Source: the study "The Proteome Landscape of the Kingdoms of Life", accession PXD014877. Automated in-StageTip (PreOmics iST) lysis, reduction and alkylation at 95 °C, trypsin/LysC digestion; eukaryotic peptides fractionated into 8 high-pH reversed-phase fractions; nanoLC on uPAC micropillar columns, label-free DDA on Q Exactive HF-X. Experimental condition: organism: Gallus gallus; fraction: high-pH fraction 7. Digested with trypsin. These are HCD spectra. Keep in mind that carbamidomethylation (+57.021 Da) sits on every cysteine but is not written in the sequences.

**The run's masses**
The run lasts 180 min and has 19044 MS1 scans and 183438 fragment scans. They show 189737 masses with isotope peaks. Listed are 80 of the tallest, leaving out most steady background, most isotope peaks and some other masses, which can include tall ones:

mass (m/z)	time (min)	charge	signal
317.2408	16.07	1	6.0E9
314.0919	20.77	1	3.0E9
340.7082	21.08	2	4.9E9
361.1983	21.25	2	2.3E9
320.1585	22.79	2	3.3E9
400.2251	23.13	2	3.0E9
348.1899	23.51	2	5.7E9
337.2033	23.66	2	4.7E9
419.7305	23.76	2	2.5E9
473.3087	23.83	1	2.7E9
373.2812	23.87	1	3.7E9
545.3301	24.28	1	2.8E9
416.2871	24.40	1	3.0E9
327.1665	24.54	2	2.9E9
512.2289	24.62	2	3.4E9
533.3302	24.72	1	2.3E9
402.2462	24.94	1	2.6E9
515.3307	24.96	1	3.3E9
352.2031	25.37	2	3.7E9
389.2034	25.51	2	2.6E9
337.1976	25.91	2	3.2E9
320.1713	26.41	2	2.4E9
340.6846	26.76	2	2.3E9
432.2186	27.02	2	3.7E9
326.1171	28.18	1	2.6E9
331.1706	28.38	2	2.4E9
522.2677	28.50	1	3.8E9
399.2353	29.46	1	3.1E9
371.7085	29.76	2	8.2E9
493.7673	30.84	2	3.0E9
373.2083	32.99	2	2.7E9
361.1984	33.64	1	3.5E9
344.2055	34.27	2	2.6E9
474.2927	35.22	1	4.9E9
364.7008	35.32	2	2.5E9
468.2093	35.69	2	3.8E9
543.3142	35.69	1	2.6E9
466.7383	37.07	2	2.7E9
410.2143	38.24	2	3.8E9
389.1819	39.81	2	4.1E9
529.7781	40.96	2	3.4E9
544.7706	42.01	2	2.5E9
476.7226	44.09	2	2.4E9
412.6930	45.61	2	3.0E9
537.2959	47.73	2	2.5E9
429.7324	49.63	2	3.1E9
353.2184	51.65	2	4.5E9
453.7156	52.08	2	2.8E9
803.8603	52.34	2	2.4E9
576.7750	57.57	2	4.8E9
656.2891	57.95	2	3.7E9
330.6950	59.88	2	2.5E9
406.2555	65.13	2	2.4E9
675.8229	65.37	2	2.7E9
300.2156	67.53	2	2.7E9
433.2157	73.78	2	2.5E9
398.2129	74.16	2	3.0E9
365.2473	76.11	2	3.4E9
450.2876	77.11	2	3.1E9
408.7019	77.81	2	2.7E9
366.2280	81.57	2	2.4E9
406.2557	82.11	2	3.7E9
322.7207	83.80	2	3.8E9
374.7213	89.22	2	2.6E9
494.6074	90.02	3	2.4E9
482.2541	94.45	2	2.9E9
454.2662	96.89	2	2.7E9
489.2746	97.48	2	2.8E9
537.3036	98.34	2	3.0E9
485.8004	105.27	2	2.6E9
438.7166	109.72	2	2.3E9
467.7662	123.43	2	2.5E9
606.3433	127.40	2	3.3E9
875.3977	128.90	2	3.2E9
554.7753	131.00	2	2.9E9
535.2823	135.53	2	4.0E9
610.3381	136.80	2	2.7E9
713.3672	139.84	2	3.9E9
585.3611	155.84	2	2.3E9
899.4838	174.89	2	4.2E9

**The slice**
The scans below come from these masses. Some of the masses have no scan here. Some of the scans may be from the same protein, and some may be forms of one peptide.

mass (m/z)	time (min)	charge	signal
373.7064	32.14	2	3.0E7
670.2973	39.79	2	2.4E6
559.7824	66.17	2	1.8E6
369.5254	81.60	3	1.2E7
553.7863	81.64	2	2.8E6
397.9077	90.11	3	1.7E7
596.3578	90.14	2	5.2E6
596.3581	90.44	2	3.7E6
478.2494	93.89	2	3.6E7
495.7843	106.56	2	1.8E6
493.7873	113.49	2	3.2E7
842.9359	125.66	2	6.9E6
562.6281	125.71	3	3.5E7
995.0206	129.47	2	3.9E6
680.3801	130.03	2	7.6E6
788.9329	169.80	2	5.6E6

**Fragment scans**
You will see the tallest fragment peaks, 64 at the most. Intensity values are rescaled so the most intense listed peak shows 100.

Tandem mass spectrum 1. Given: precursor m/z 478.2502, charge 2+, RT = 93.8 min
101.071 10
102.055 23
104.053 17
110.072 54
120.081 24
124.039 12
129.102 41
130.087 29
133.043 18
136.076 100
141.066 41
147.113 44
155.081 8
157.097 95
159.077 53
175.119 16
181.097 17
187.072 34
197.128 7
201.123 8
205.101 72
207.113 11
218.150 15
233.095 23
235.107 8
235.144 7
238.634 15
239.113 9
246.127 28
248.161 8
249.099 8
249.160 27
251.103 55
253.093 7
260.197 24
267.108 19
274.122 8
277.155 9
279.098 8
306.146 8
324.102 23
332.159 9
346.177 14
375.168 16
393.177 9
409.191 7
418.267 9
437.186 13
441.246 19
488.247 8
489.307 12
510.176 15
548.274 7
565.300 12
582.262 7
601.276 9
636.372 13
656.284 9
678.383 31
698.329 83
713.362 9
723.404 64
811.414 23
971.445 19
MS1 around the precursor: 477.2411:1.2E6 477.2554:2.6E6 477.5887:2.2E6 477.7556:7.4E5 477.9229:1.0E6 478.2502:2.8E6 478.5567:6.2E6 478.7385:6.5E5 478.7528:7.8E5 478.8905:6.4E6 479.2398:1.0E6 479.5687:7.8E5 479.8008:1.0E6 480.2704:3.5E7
What it could be: {"TMSFASIAK": "99%"}
Assigned peaks:
m/z 205.101: a2
m/z 723.404: y7
m/z 147.113: y1
m/z 129.102: y1-H2O
m/z 130.087: y1-NH3
m/z 120.081: imm(F)
m/z 233.095: b2
m/z 104.053: imm(M)
m/z 218.150: y2
m/z 636.372: y6
m/z 437.186: int MSFA
m/z 489.307: y5
m/z 393.177: int SFAS
m/z 418.267: y4
m/z 306.146: int SFA
m/z 201.123: y2-NH3

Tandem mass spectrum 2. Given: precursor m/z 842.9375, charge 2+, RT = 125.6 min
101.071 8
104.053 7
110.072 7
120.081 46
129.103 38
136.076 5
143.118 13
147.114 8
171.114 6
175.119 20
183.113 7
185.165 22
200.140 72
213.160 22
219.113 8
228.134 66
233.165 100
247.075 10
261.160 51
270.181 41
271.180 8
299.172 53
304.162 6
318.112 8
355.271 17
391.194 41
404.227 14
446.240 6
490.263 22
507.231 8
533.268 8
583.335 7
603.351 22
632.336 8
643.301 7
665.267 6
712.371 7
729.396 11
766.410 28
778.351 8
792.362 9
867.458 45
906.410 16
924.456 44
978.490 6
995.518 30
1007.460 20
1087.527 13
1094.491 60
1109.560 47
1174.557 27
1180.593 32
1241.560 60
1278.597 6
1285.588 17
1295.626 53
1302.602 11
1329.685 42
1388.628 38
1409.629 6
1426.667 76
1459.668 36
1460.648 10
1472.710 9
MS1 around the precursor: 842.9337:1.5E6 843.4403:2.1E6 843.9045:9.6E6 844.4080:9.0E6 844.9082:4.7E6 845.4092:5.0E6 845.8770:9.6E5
What it could be: {"VLGIQSYPDEHWIK": "99%"}
Assigned peaks:
m/z 924.456: y7
m/z 270.181: b3
m/z 129.103: y1-H2O
m/z 1174.557: y9
m/z 213.160: b2
m/z 185.165: a2
m/z 1285.588: y10-NH3
m/z 1087.527: y8
m/z 1302.602: y10
m/z 1472.710: y12
m/z 147.114: y1
m/z 101.071: imm(Q)
m/z 583.335: y4
m/z 643.301: y10-NH3 2+
m/z 110.072: imm(H)
m/z 712.371: y5
m/z 136.076: imm(Y)
Another precursor seems to contribute: NIAFFSTNCVEGTAR (2+), giving y1 175.119, b2 228.134, b3 299.172, y4 404.227, b4 446.240, y5 533.268, y6 632.336, y7 792.362, y8 906.410, y9 1007.460, y10 1094.491, y11 1241.560, y12 1388.628, y13 1459.668

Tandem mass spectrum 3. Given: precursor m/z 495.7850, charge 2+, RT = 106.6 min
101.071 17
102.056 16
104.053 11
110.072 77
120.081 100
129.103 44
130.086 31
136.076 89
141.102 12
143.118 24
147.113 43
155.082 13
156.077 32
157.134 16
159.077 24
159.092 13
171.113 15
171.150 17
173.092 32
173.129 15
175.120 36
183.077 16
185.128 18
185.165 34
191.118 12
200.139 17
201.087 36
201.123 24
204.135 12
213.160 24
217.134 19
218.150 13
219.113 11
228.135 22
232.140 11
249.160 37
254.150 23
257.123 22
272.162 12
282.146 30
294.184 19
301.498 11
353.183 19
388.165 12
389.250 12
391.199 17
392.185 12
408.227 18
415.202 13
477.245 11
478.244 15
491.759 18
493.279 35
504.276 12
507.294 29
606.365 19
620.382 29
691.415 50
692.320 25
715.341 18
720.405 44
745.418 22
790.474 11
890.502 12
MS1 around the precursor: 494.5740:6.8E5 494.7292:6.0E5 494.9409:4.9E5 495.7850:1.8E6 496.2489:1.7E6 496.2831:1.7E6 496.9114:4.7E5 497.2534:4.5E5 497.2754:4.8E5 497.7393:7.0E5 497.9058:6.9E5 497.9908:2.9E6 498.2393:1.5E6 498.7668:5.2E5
What it could be: {"EAVALVW(kyn)AK": "90%"}
Assigned peaks:
m/z 691.415: y6
m/z 129.103: y1-H2O
m/z 147.113: y1
m/z 201.087: b2
m/z 173.092: a2
m/z 130.086: y1-NH3
m/z 282.146: b3-H2O
m/z 620.382: y5
m/z 507.294: y4
m/z 201.123: y2-NH3
m/z 254.150: y4 2+
m/z 353.183: b4-H2O
m/z 408.227: y3
m/z 391.199: y3-NH3
m/z 200.139: y2-H2O
m/z 183.077: b2-H2O
m/z 102.056: a1
m/z 218.150: y2
m/z 159.092: imm(W)
m/z 272.162: a3

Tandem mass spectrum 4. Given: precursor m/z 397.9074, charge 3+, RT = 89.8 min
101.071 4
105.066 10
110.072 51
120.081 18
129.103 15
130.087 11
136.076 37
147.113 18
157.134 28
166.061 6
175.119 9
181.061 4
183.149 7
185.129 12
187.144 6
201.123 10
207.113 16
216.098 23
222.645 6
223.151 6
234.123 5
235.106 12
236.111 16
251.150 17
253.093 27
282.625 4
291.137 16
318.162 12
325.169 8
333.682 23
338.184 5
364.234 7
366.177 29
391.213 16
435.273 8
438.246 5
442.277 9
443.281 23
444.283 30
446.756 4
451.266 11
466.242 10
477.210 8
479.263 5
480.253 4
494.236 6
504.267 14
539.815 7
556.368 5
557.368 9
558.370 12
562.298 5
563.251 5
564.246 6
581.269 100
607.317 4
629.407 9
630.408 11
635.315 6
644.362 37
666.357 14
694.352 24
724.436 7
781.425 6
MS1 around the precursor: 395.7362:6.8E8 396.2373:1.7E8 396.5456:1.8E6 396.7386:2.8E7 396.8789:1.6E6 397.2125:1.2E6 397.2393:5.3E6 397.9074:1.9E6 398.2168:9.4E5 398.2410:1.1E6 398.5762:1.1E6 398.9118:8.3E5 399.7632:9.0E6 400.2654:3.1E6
What it could be: {"LALLHPEATVK": "99%"}
Assigned peaks:
m/z 110.072: imm(H)
m/z 644.362: y6
m/z 157.134: a2
m/z 147.113: y1
m/z 391.213: y7 2+
m/z 129.103: y1-H2O
m/z 185.129: b2
m/z 130.087: y1-NH3
m/z 201.123: y4-NH3 2+
m/z 435.273: int ALLH
m/z 364.234: int LLH
m/z 539.815: y10 2+
m/z 781.425: y7

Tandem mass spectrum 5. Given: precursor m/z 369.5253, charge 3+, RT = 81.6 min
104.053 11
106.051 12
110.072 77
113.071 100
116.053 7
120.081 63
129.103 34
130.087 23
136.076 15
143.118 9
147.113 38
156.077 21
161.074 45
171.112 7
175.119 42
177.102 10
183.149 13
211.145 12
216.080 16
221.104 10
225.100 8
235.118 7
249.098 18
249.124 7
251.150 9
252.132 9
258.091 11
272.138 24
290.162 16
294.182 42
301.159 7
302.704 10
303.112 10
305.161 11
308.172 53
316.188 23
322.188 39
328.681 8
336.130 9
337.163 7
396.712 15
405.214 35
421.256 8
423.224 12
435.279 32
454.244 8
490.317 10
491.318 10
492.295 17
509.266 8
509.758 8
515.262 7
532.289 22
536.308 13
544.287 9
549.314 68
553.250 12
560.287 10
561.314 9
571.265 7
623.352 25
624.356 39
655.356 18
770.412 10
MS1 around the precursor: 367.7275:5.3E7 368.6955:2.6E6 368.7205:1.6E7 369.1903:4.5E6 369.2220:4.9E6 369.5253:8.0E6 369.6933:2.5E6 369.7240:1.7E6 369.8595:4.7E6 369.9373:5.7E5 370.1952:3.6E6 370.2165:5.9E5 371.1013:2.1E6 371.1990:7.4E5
What it could be: {"AQHSFIEFK": "99%"}
Assigned peaks:
m/z 110.072: imm(H)
m/z 120.081: imm(F)
m/z 294.182: y2
m/z 147.113: y1
m/z 405.214: y3-H2O
m/z 129.103: y1-H2O
m/z 130.087: y1-NH3
m/z 536.308: y4
m/z 423.224: y3
m/z 553.250: b5-H2O
m/z 770.412: y6
m/z 454.244: y7 2+
m/z 509.266: y8-H2O 2+
m/z 509.758: y8-NH3 2+
m/z 337.163: b3
m/z 571.265: b5

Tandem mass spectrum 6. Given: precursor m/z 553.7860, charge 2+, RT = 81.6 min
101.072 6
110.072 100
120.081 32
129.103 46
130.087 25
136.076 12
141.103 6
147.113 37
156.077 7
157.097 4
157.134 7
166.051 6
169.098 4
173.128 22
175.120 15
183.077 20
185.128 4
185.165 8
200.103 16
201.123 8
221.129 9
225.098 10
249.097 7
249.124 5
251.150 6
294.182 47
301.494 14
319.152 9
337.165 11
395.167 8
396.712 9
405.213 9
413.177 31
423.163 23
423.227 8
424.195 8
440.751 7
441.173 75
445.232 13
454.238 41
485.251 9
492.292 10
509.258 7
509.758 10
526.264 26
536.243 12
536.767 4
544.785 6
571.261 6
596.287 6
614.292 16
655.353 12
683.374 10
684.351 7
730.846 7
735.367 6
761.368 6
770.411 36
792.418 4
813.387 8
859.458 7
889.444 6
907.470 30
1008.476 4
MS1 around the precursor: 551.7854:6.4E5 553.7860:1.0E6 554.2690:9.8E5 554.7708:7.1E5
The same neutral mass as scan 5, at another charge and at about the same time. The peaks in common include scan 5's b3, b5, y1, y2, y3, y6 and y7 2+.
What it could be: {"AQHSFIEFK": "99%"}
Assigned peaks:
m/z 110.072: imm(H)
m/z 294.182: y2
m/z 129.103: y1-H2O
m/z 454.238: y7 2+
m/z 147.113: y1
m/z 770.411: y6
m/z 120.081: imm(F)
m/z 907.470: y7
m/z 130.087: y1-NH3
m/z 183.077: b2-NH3
m/z 200.103: b2
m/z 445.232: y7-H2O 2+
m/z 337.165: b3
m/z 509.758: y8-NH3 2+
m/z 683.374: y5
m/z 225.098: int HS
m/z 485.251: int HSFI
m/z 405.213: y3-H2O
m/z 319.152: b3-H2O
m/z 813.387: b7
m/z 423.227: y3
m/z 424.195: b4
m/z 684.351: b6
m/z 509.258: y8-H2O 2+
m/z 571.261: b5
m/z 101.072: imm(Q)
m/z 544.785: p-H2O 2+

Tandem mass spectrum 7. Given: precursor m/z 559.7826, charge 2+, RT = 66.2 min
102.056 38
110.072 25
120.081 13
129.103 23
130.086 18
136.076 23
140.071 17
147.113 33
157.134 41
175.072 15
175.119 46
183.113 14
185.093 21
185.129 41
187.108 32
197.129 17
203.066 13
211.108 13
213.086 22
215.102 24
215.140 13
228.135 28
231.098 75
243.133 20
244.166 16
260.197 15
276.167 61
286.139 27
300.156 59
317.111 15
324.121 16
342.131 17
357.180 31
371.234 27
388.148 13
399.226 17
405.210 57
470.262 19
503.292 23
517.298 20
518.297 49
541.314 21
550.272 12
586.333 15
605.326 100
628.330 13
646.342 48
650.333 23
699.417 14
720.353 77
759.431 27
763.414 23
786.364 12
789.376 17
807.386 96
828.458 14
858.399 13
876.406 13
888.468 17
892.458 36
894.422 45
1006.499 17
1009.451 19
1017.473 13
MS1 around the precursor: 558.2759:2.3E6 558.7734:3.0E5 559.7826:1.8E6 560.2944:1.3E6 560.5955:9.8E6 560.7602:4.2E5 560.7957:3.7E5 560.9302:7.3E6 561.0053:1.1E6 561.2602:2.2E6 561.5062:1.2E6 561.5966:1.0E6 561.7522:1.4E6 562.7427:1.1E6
What it could be: {"ETELEQEIK": "95%"}
Assigned peaks:
m/z 231.098: b2
m/z 646.342: y5
m/z 102.056: a1
m/z 147.113: y1
m/z 759.431: y6
m/z 129.103: y1-H2O
m/z 213.086: b2-H2O
m/z 517.298: y4
m/z 130.086: y1-NH3
m/z 888.468: y7
m/z 342.131: b3-H2O
m/z 260.197: y2
m/z 628.330: y5-H2O
Another precursor seems to contribute: LADVASNDSSDSLETR (3+), giving y1 175.119, b2 185.129, y2 276.167, b3 300.156, b4 399.226, y3 405.210, b5 470.262, y4 518.297, y5 605.326, y6 720.353, b8 786.364, y7 807.386, y8 894.422, y9 1009.451

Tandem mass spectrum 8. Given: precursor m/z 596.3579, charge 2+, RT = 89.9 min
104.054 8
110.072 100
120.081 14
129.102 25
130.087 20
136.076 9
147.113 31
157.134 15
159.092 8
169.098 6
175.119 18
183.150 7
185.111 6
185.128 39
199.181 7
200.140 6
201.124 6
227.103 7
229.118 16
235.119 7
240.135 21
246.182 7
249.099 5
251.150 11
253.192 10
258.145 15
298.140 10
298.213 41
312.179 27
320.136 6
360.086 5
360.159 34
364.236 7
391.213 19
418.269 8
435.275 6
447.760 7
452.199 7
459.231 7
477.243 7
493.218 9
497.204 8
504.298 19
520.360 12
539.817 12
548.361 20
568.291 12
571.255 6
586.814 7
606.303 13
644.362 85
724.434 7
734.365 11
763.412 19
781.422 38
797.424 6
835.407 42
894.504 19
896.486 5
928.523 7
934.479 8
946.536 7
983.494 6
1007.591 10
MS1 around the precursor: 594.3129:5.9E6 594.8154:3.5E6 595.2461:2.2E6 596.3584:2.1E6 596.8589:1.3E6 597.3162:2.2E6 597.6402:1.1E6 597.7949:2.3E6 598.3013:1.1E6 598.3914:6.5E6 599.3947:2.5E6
Same neutral mass as scan 4, at another charge and at about the same time. Shared peaks include scan 4's b2, y1, y6, y7, y7 2+ and y10 2+.
What it could be: {"LALLHPEATVK": "99%"}
Assigned peaks:
m/z 110.072: imm(H)
m/z 644.362: y6
m/z 298.213: b3
m/z 185.128: b2
m/z 781.422: y7
m/z 147.113: y1
m/z 129.102: y1-H2O
m/z 548.361: b5
m/z 130.087: y1-NH3
m/z 763.412: y7-H2O
m/z 391.213: y7 2+
m/z 894.504: y8
m/z 504.298: y9 2+
m/z 157.134: a2
m/z 539.817: y10 2+
m/z 520.360: a5
m/z 251.150: int LH
m/z 298.140: int PEA
m/z 1007.591: y9
m/z 418.269: y4
m/z 946.536: b9
m/z 227.103: int PE
m/z 364.236: int LLH
m/z 447.760: y8 2+
m/z 477.243: int LHPE
m/z 235.119: int HP
m/z 928.523: b9-H2O
m/z 246.182: y2
m/z 201.124: int TV
m/z 435.275: int ALLH

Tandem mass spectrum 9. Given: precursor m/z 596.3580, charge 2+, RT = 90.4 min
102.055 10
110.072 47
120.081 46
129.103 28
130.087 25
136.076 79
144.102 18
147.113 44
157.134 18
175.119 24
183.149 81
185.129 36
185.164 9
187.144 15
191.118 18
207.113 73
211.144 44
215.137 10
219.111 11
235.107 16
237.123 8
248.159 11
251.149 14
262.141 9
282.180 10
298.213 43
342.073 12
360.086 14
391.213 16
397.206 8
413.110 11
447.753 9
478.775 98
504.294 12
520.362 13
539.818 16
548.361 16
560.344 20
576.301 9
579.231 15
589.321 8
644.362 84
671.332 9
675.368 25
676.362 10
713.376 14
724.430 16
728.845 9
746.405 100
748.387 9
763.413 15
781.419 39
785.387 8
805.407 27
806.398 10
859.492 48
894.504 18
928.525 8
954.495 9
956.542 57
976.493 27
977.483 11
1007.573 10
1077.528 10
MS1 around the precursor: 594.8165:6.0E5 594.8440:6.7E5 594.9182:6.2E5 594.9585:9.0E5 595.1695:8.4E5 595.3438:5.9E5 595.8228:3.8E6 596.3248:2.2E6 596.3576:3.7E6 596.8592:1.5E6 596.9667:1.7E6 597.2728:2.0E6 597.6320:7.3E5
The same precursor as scan 8. The peaks in common include that scan's y1, y6, y7, y7 2+, y8, y8 2+, y9 2+ and y10 2+.
What it could be: {"LALLHPEATVK": "99%"}
Assigned peaks:
m/z 644.362: y6
m/z 110.072: imm(H)
m/z 147.113: y1
m/z 298.213: b3
m/z 781.419: y7
m/z 185.129: b2
m/z 129.103: y1-H2O
m/z 130.087: y1-NH3
m/z 894.504: y8
m/z 157.134: a2
m/z 391.213: y7 2+
m/z 548.361: b5
m/z 539.818: y10 2+
m/z 763.413: y7-H2O
m/z 520.362: a5
m/z 504.294: y9 2+
m/z 102.055: imm(E)
m/z 447.753: y8 2+
m/z 928.525: b9-H2O

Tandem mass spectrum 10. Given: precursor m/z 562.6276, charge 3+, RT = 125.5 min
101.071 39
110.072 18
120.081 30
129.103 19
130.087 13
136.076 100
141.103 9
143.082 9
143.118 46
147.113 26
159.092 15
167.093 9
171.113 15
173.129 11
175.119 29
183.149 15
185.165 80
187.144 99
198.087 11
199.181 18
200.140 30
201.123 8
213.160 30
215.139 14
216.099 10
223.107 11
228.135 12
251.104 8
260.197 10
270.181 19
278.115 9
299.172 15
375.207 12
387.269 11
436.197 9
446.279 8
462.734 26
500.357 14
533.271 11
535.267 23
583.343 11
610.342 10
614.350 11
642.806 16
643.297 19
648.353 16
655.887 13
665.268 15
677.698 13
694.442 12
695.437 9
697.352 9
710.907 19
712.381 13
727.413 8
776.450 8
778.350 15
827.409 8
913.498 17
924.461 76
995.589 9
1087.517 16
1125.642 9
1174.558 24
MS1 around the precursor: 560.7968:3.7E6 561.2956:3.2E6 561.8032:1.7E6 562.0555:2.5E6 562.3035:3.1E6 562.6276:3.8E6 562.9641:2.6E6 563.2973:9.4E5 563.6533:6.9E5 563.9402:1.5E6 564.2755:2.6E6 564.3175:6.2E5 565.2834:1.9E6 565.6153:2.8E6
What it could be: {"VLGIQSYPDEHWIK selected as M+1": "99%"}
Assigned peaks:
m/z 136.076: imm(Y)
m/z 185.165: a2
m/z 924.461: y7
m/z 143.118: int LG-CO
m/z 101.071: imm(Q)
m/z 213.160: b2
m/z 147.113: y1
m/z 462.734: y7 2+
m/z 1174.558: y9
m/z 535.267: y8-H2O 2+
m/z 643.297: y10-NH3 2+
m/z 129.103: y1-H2O
m/z 270.181: b3
m/z 110.072: imm(H)
m/z 642.806: y10-H2O 2+
m/z 1087.517: y8
m/z 299.172: int GIQ
m/z 171.113: int LG
m/z 159.092: imm(W)
m/z 665.268: int PDEHW
m/z 778.350: int PDEHWI
m/z 712.381: y5
m/z 130.087: y1-NH3
m/z 223.107: int SY-CO
m/z 198.087: int QS-H2O
m/z 583.343: y4
m/z 260.197: y2
m/z 216.099: int QS
m/z 446.279: y3
m/z 827.409: y6
m/z 251.104: int SY

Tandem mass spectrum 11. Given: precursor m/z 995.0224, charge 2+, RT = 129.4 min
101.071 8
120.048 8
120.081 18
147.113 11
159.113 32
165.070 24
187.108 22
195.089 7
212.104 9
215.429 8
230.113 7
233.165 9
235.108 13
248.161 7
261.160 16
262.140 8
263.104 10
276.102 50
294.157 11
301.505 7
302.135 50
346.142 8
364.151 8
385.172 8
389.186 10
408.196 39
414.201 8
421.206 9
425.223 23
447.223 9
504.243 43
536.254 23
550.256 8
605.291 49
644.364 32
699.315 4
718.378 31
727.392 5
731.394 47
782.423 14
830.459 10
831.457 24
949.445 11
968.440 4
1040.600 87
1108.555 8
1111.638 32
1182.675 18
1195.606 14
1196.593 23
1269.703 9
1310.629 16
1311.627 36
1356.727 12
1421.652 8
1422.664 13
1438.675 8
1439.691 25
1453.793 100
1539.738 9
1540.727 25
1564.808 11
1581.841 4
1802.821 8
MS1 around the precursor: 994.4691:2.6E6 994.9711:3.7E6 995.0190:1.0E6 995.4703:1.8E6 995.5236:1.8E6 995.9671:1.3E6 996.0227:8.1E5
What it could be: {"FLM(ox)QPSSAAPLVSPAEVTK": "99%"}
Assigned peaks:
m/z 1453.793: y15
m/z 1040.600: y10
m/z 276.102: int M(ox)Q
m/z 731.394: y7
m/z 408.196: b3
m/z 159.113: int VS-CO
m/z 1111.638: y11
m/z 644.364: y6
m/z 536.254: b4
m/z 187.108: int VS
m/z 1182.675: y12
m/z 120.081: imm(F)
m/z 261.160: b2
m/z 782.423: y16-H2O 2+
m/z 1356.727: y14
m/z 949.445: b9
m/z 147.113: y1
m/z 389.186: int LM(ox)Q
m/z 830.459: y8
m/z 212.104: int SAA-H2O
m/z 233.165: a2
m/z 1269.703: y13
m/z 414.201: int PSSAA
m/z 385.172: int SPAE
m/z 101.071: imm(Q)
m/z 248.161: y2
m/z 230.113: int SAA
m/z 727.392: y15 2+
m/z 1581.841: y16

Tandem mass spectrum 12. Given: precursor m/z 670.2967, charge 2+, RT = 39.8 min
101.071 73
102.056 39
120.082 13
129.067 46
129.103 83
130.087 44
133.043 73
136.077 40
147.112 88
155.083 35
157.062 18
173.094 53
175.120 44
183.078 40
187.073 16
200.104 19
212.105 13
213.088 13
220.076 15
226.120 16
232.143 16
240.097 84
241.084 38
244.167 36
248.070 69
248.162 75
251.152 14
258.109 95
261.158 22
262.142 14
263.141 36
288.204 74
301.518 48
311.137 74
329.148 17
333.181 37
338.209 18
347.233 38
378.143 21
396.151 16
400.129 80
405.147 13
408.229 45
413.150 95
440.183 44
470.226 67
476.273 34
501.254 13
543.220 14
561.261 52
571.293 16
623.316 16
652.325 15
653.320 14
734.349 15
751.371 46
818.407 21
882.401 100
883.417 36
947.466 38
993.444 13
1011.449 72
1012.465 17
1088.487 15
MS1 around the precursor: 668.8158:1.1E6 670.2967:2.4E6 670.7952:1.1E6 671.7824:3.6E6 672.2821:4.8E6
What it could be: {"EAQEMQM(ox)EVTK": "98%"}
Assigned peaks:
m/z 882.401: y7
m/z 147.112: y1
m/z 129.103: y1-H2O
m/z 248.162: y2
m/z 311.137: b3-H2O
m/z 101.071: imm(Q)
m/z 1011.449: y8
m/z 173.094: a2
m/z 561.261: y9-H2O 2+
m/z 751.371: y6
m/z 130.087: y1-NH3
m/z 440.183: b4-H2O
m/z 183.078: b2-H2O
m/z 102.056: a1
m/z 347.233: y3
m/z 476.273: y4
m/z 329.148: b3
m/z 623.316: y5
m/z 734.349: y6-NH3
m/z 405.147: int QM(ox)E
m/z 993.444: y8-H2O

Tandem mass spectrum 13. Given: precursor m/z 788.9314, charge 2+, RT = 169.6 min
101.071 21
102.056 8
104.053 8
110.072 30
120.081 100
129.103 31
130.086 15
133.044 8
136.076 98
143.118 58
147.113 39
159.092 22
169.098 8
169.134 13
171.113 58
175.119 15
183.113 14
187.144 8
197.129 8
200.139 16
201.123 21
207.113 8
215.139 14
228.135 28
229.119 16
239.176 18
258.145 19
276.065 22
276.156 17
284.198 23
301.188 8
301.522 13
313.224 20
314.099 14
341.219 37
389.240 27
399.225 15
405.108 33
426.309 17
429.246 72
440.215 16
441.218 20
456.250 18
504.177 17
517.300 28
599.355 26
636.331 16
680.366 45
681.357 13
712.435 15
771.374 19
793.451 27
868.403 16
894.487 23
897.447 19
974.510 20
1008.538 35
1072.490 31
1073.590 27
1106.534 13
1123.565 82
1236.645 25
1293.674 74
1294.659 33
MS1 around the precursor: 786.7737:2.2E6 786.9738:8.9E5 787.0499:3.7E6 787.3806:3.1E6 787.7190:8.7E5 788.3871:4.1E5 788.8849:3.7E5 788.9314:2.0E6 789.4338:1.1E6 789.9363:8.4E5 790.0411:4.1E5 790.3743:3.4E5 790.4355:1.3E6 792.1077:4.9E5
What it could be: {"GLLGLDNTLYQIEK": "99%"}
Assigned peaks:
m/z 136.076: imm(Y)
m/z 1123.565: y9
m/z 1293.674: y11
m/z 143.118: a2
m/z 171.113: b2
m/z 680.366: y5
m/z 147.113: y1
m/z 341.219: b4
m/z 1008.538: y8
m/z 129.103: y1-H2O
m/z 517.300: y4
m/z 389.240: y3
m/z 793.451: y6
m/z 1236.645: y10
m/z 284.198: b3
m/z 894.487: y7
m/z 201.123: int LD-CO
m/z 101.071: imm(Q)
m/z 313.224: a4
m/z 258.145: y2-H2O
m/z 276.156: y2
m/z 229.119: int LD
m/z 130.086: y1-NH3
m/z 399.225: int LGLD
m/z 215.139: int TL
m/z 1106.534: y9-NH3
m/z 197.129: int TL-H2O
m/z 102.056: imm(E)
m/z 187.144: int TL-CO

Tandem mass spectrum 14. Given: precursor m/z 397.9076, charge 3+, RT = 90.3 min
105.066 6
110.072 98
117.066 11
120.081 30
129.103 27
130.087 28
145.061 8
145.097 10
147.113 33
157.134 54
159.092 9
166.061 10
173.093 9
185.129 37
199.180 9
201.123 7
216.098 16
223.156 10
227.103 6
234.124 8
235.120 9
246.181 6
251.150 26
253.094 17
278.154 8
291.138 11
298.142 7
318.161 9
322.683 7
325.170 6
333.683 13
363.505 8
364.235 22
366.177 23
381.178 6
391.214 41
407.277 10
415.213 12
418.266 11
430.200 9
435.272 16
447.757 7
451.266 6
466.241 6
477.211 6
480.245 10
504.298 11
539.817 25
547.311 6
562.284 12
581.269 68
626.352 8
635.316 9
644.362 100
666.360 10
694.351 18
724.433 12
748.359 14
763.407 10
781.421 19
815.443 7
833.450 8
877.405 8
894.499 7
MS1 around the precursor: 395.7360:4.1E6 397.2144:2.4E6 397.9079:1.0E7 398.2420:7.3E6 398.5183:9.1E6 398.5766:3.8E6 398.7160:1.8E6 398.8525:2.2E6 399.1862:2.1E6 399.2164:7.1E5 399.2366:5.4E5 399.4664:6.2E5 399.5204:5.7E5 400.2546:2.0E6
Same neutral mass as scan 8, at another charge and at about the same time. The peaks in common include that scan's y4, y6, y7, y7 2+, y8, y8 2+, y9 2+ and y10 2+.
What it could be: {"LALLHPEATVK": "99%"}
Assigned peaks:
m/z 644.362: y6
m/z 110.072: imm(H)
m/z 157.134: a2
m/z 391.214: y7 2+
m/z 185.129: b2
m/z 147.113: y1
m/z 130.087: y1-NH3
m/z 129.103: y1-H2O
m/z 251.150: int LH
m/z 539.817: y10 2+
m/z 364.235: int LLH
m/z 781.421: y7
m/z 435.272: int ALLH
m/z 418.266: y4
m/z 504.298: y9 2+
m/z 223.156: int LH-CO
m/z 763.407: y7-H2O
m/z 145.097: int AT-CO
m/z 235.120: int HP
m/z 173.093: int AT
m/z 626.352: y6-H2O
m/z 322.683: y6 2+
m/z 447.757: y8 2+
m/z 298.142: int PEA
m/z 894.499: y8
m/z 201.123: y4-NH3 2+
m/z 547.311: y5
m/z 227.103: int PE
m/z 246.181: y2
Another precursor seems to contribute: SGTAEWFHMK (3+), giving b2 145.061, y2 278.154, y3 415.213, y4 562.284, y5 748.359, y6 877.405

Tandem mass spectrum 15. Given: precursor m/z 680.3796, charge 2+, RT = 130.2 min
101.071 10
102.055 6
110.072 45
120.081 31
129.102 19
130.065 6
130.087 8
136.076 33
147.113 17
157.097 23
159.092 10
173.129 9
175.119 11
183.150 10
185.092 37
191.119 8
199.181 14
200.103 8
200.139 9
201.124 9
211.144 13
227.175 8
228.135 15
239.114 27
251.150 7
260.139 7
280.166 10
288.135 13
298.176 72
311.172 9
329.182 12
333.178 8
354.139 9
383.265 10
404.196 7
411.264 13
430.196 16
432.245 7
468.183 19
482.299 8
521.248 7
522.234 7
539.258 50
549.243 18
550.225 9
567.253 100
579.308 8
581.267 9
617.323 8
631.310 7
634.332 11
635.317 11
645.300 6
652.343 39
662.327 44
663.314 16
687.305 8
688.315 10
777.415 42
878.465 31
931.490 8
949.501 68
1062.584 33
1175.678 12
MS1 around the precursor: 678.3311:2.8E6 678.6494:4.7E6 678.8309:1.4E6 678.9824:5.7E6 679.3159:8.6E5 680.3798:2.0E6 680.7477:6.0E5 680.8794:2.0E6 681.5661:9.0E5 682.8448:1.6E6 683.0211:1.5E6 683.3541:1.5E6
What it could be: {"SPLIATPTFVADK": "99%"}
Assigned peaks:
m/z 298.176: b3
m/z 949.501: y9
m/z 777.415: y7
m/z 185.092: b2
m/z 1062.584: y10
m/z 120.081: imm(F)
m/z 878.465: y8
m/z 157.097: a2
m/z 129.102: y1-H2O
m/z 147.113: y1
m/z 411.264: b4
m/z 1175.678: y11
m/z 383.265: a4
m/z 280.166: b3-H2O
m/z 333.178: y3
m/z 931.490: y9-H2O
m/z 130.087: y1-NH3
m/z 482.299: b5
m/z 631.310: int PTFVAD
m/z 432.245: y4

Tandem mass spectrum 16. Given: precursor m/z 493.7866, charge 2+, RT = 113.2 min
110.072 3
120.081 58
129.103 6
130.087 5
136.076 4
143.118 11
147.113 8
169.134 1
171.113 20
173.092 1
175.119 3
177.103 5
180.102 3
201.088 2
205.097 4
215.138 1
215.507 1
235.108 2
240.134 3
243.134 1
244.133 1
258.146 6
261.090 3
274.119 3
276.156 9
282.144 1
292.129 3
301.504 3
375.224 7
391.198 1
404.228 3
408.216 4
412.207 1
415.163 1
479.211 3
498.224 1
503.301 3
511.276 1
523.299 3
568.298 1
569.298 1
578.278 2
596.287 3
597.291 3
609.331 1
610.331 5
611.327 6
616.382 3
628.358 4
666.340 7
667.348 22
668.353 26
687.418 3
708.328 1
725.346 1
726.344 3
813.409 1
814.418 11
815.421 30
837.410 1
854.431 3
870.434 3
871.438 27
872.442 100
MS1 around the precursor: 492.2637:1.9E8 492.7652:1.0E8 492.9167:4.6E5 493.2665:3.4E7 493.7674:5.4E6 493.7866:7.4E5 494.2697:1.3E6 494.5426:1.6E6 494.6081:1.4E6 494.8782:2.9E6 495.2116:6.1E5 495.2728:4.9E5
Against scan 3, the neutral mass is about 4.00 Da lighter. Recurring here: scan 3's b2 and y1. Shifted by that mass: that scan's y3 to 404.228, y4 to 503.301, y5 to 616.382, y6 to 687.418.
What it could be: {"EAVALVWAK": "90%"}
Assigned peaks:
m/z 147.113: y1
m/z 129.103: y1-H2O
m/z 130.087: y1-NH3
m/z 404.228: y3
m/z 616.382: y5
m/z 503.301: y4
m/z 687.418: y6
m/z 201.088: b2
m/z 173.092: a2
m/z 282.144: b3-H2O

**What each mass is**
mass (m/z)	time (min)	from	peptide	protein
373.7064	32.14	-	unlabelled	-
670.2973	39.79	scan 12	EAQEMQM(ox)EVTK	Gem-associated protein 4 (Q5F3G4)
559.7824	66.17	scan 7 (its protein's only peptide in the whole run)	ETELEQEIK	RAB11FIP3 (rests on one peptide)
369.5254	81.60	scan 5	AQHSFIEFK	KIF16B
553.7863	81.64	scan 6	AQHSFIEFK	KIF16B
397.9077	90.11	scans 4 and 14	LALLHPEATVK	Gem-associated protein 4 (Q5F3G4)
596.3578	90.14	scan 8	LALLHPEATVK	Gem-associated protein 4 (Q5F3G4)
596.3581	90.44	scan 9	LALLHPEATVK	Gem-associated protein 4 (Q5F3G4)
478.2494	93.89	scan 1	TMSFASIAK	Gem-associated protein 4 (Q5F3G4)
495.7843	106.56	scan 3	EAVALVW(kyn)AK	Gem-associated protein 4 (Q5F3G4)
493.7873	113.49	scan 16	EAVALVWAK	Gem-associated protein 4 (Q5F3G4)
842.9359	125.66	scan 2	VLGIQSYPDEHWIK	Gem-associated protein 4 (Q5F3G4)
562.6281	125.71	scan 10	VLGIQSYPDEHWIK selected as M+1	Gem-associated protein 4 (Q5F3G4)
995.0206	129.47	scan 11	FLM(ox)QPSSAAPLVSPAEVTK	Gem-associated protein 4 (Q5F3G4)
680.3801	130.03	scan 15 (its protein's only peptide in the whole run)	SPLIATPTFVADK	NR2C2 (rests on one peptide)
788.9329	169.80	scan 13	GLLGLDNTLYQIEK	KIF16B

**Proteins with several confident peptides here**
- Scans 1, 2, 3, 4, 8, 9, 10, 11, 12, 14 and 16: 6 peptides of Gem-associated protein 4 (RCJMB04_17j18, Q5F3G4). These scans cover residues 77-85, 313-321, 487-497, 568-578, 647-665 and 689-702 of its 1072 residues.
- Scans 5, 6 and 13: 2 peptides of Kinesin family member 16B (KIF16B, A0A8V0ZF28). These scans cover residues 821-829 and 933-946 of its 1895 residues.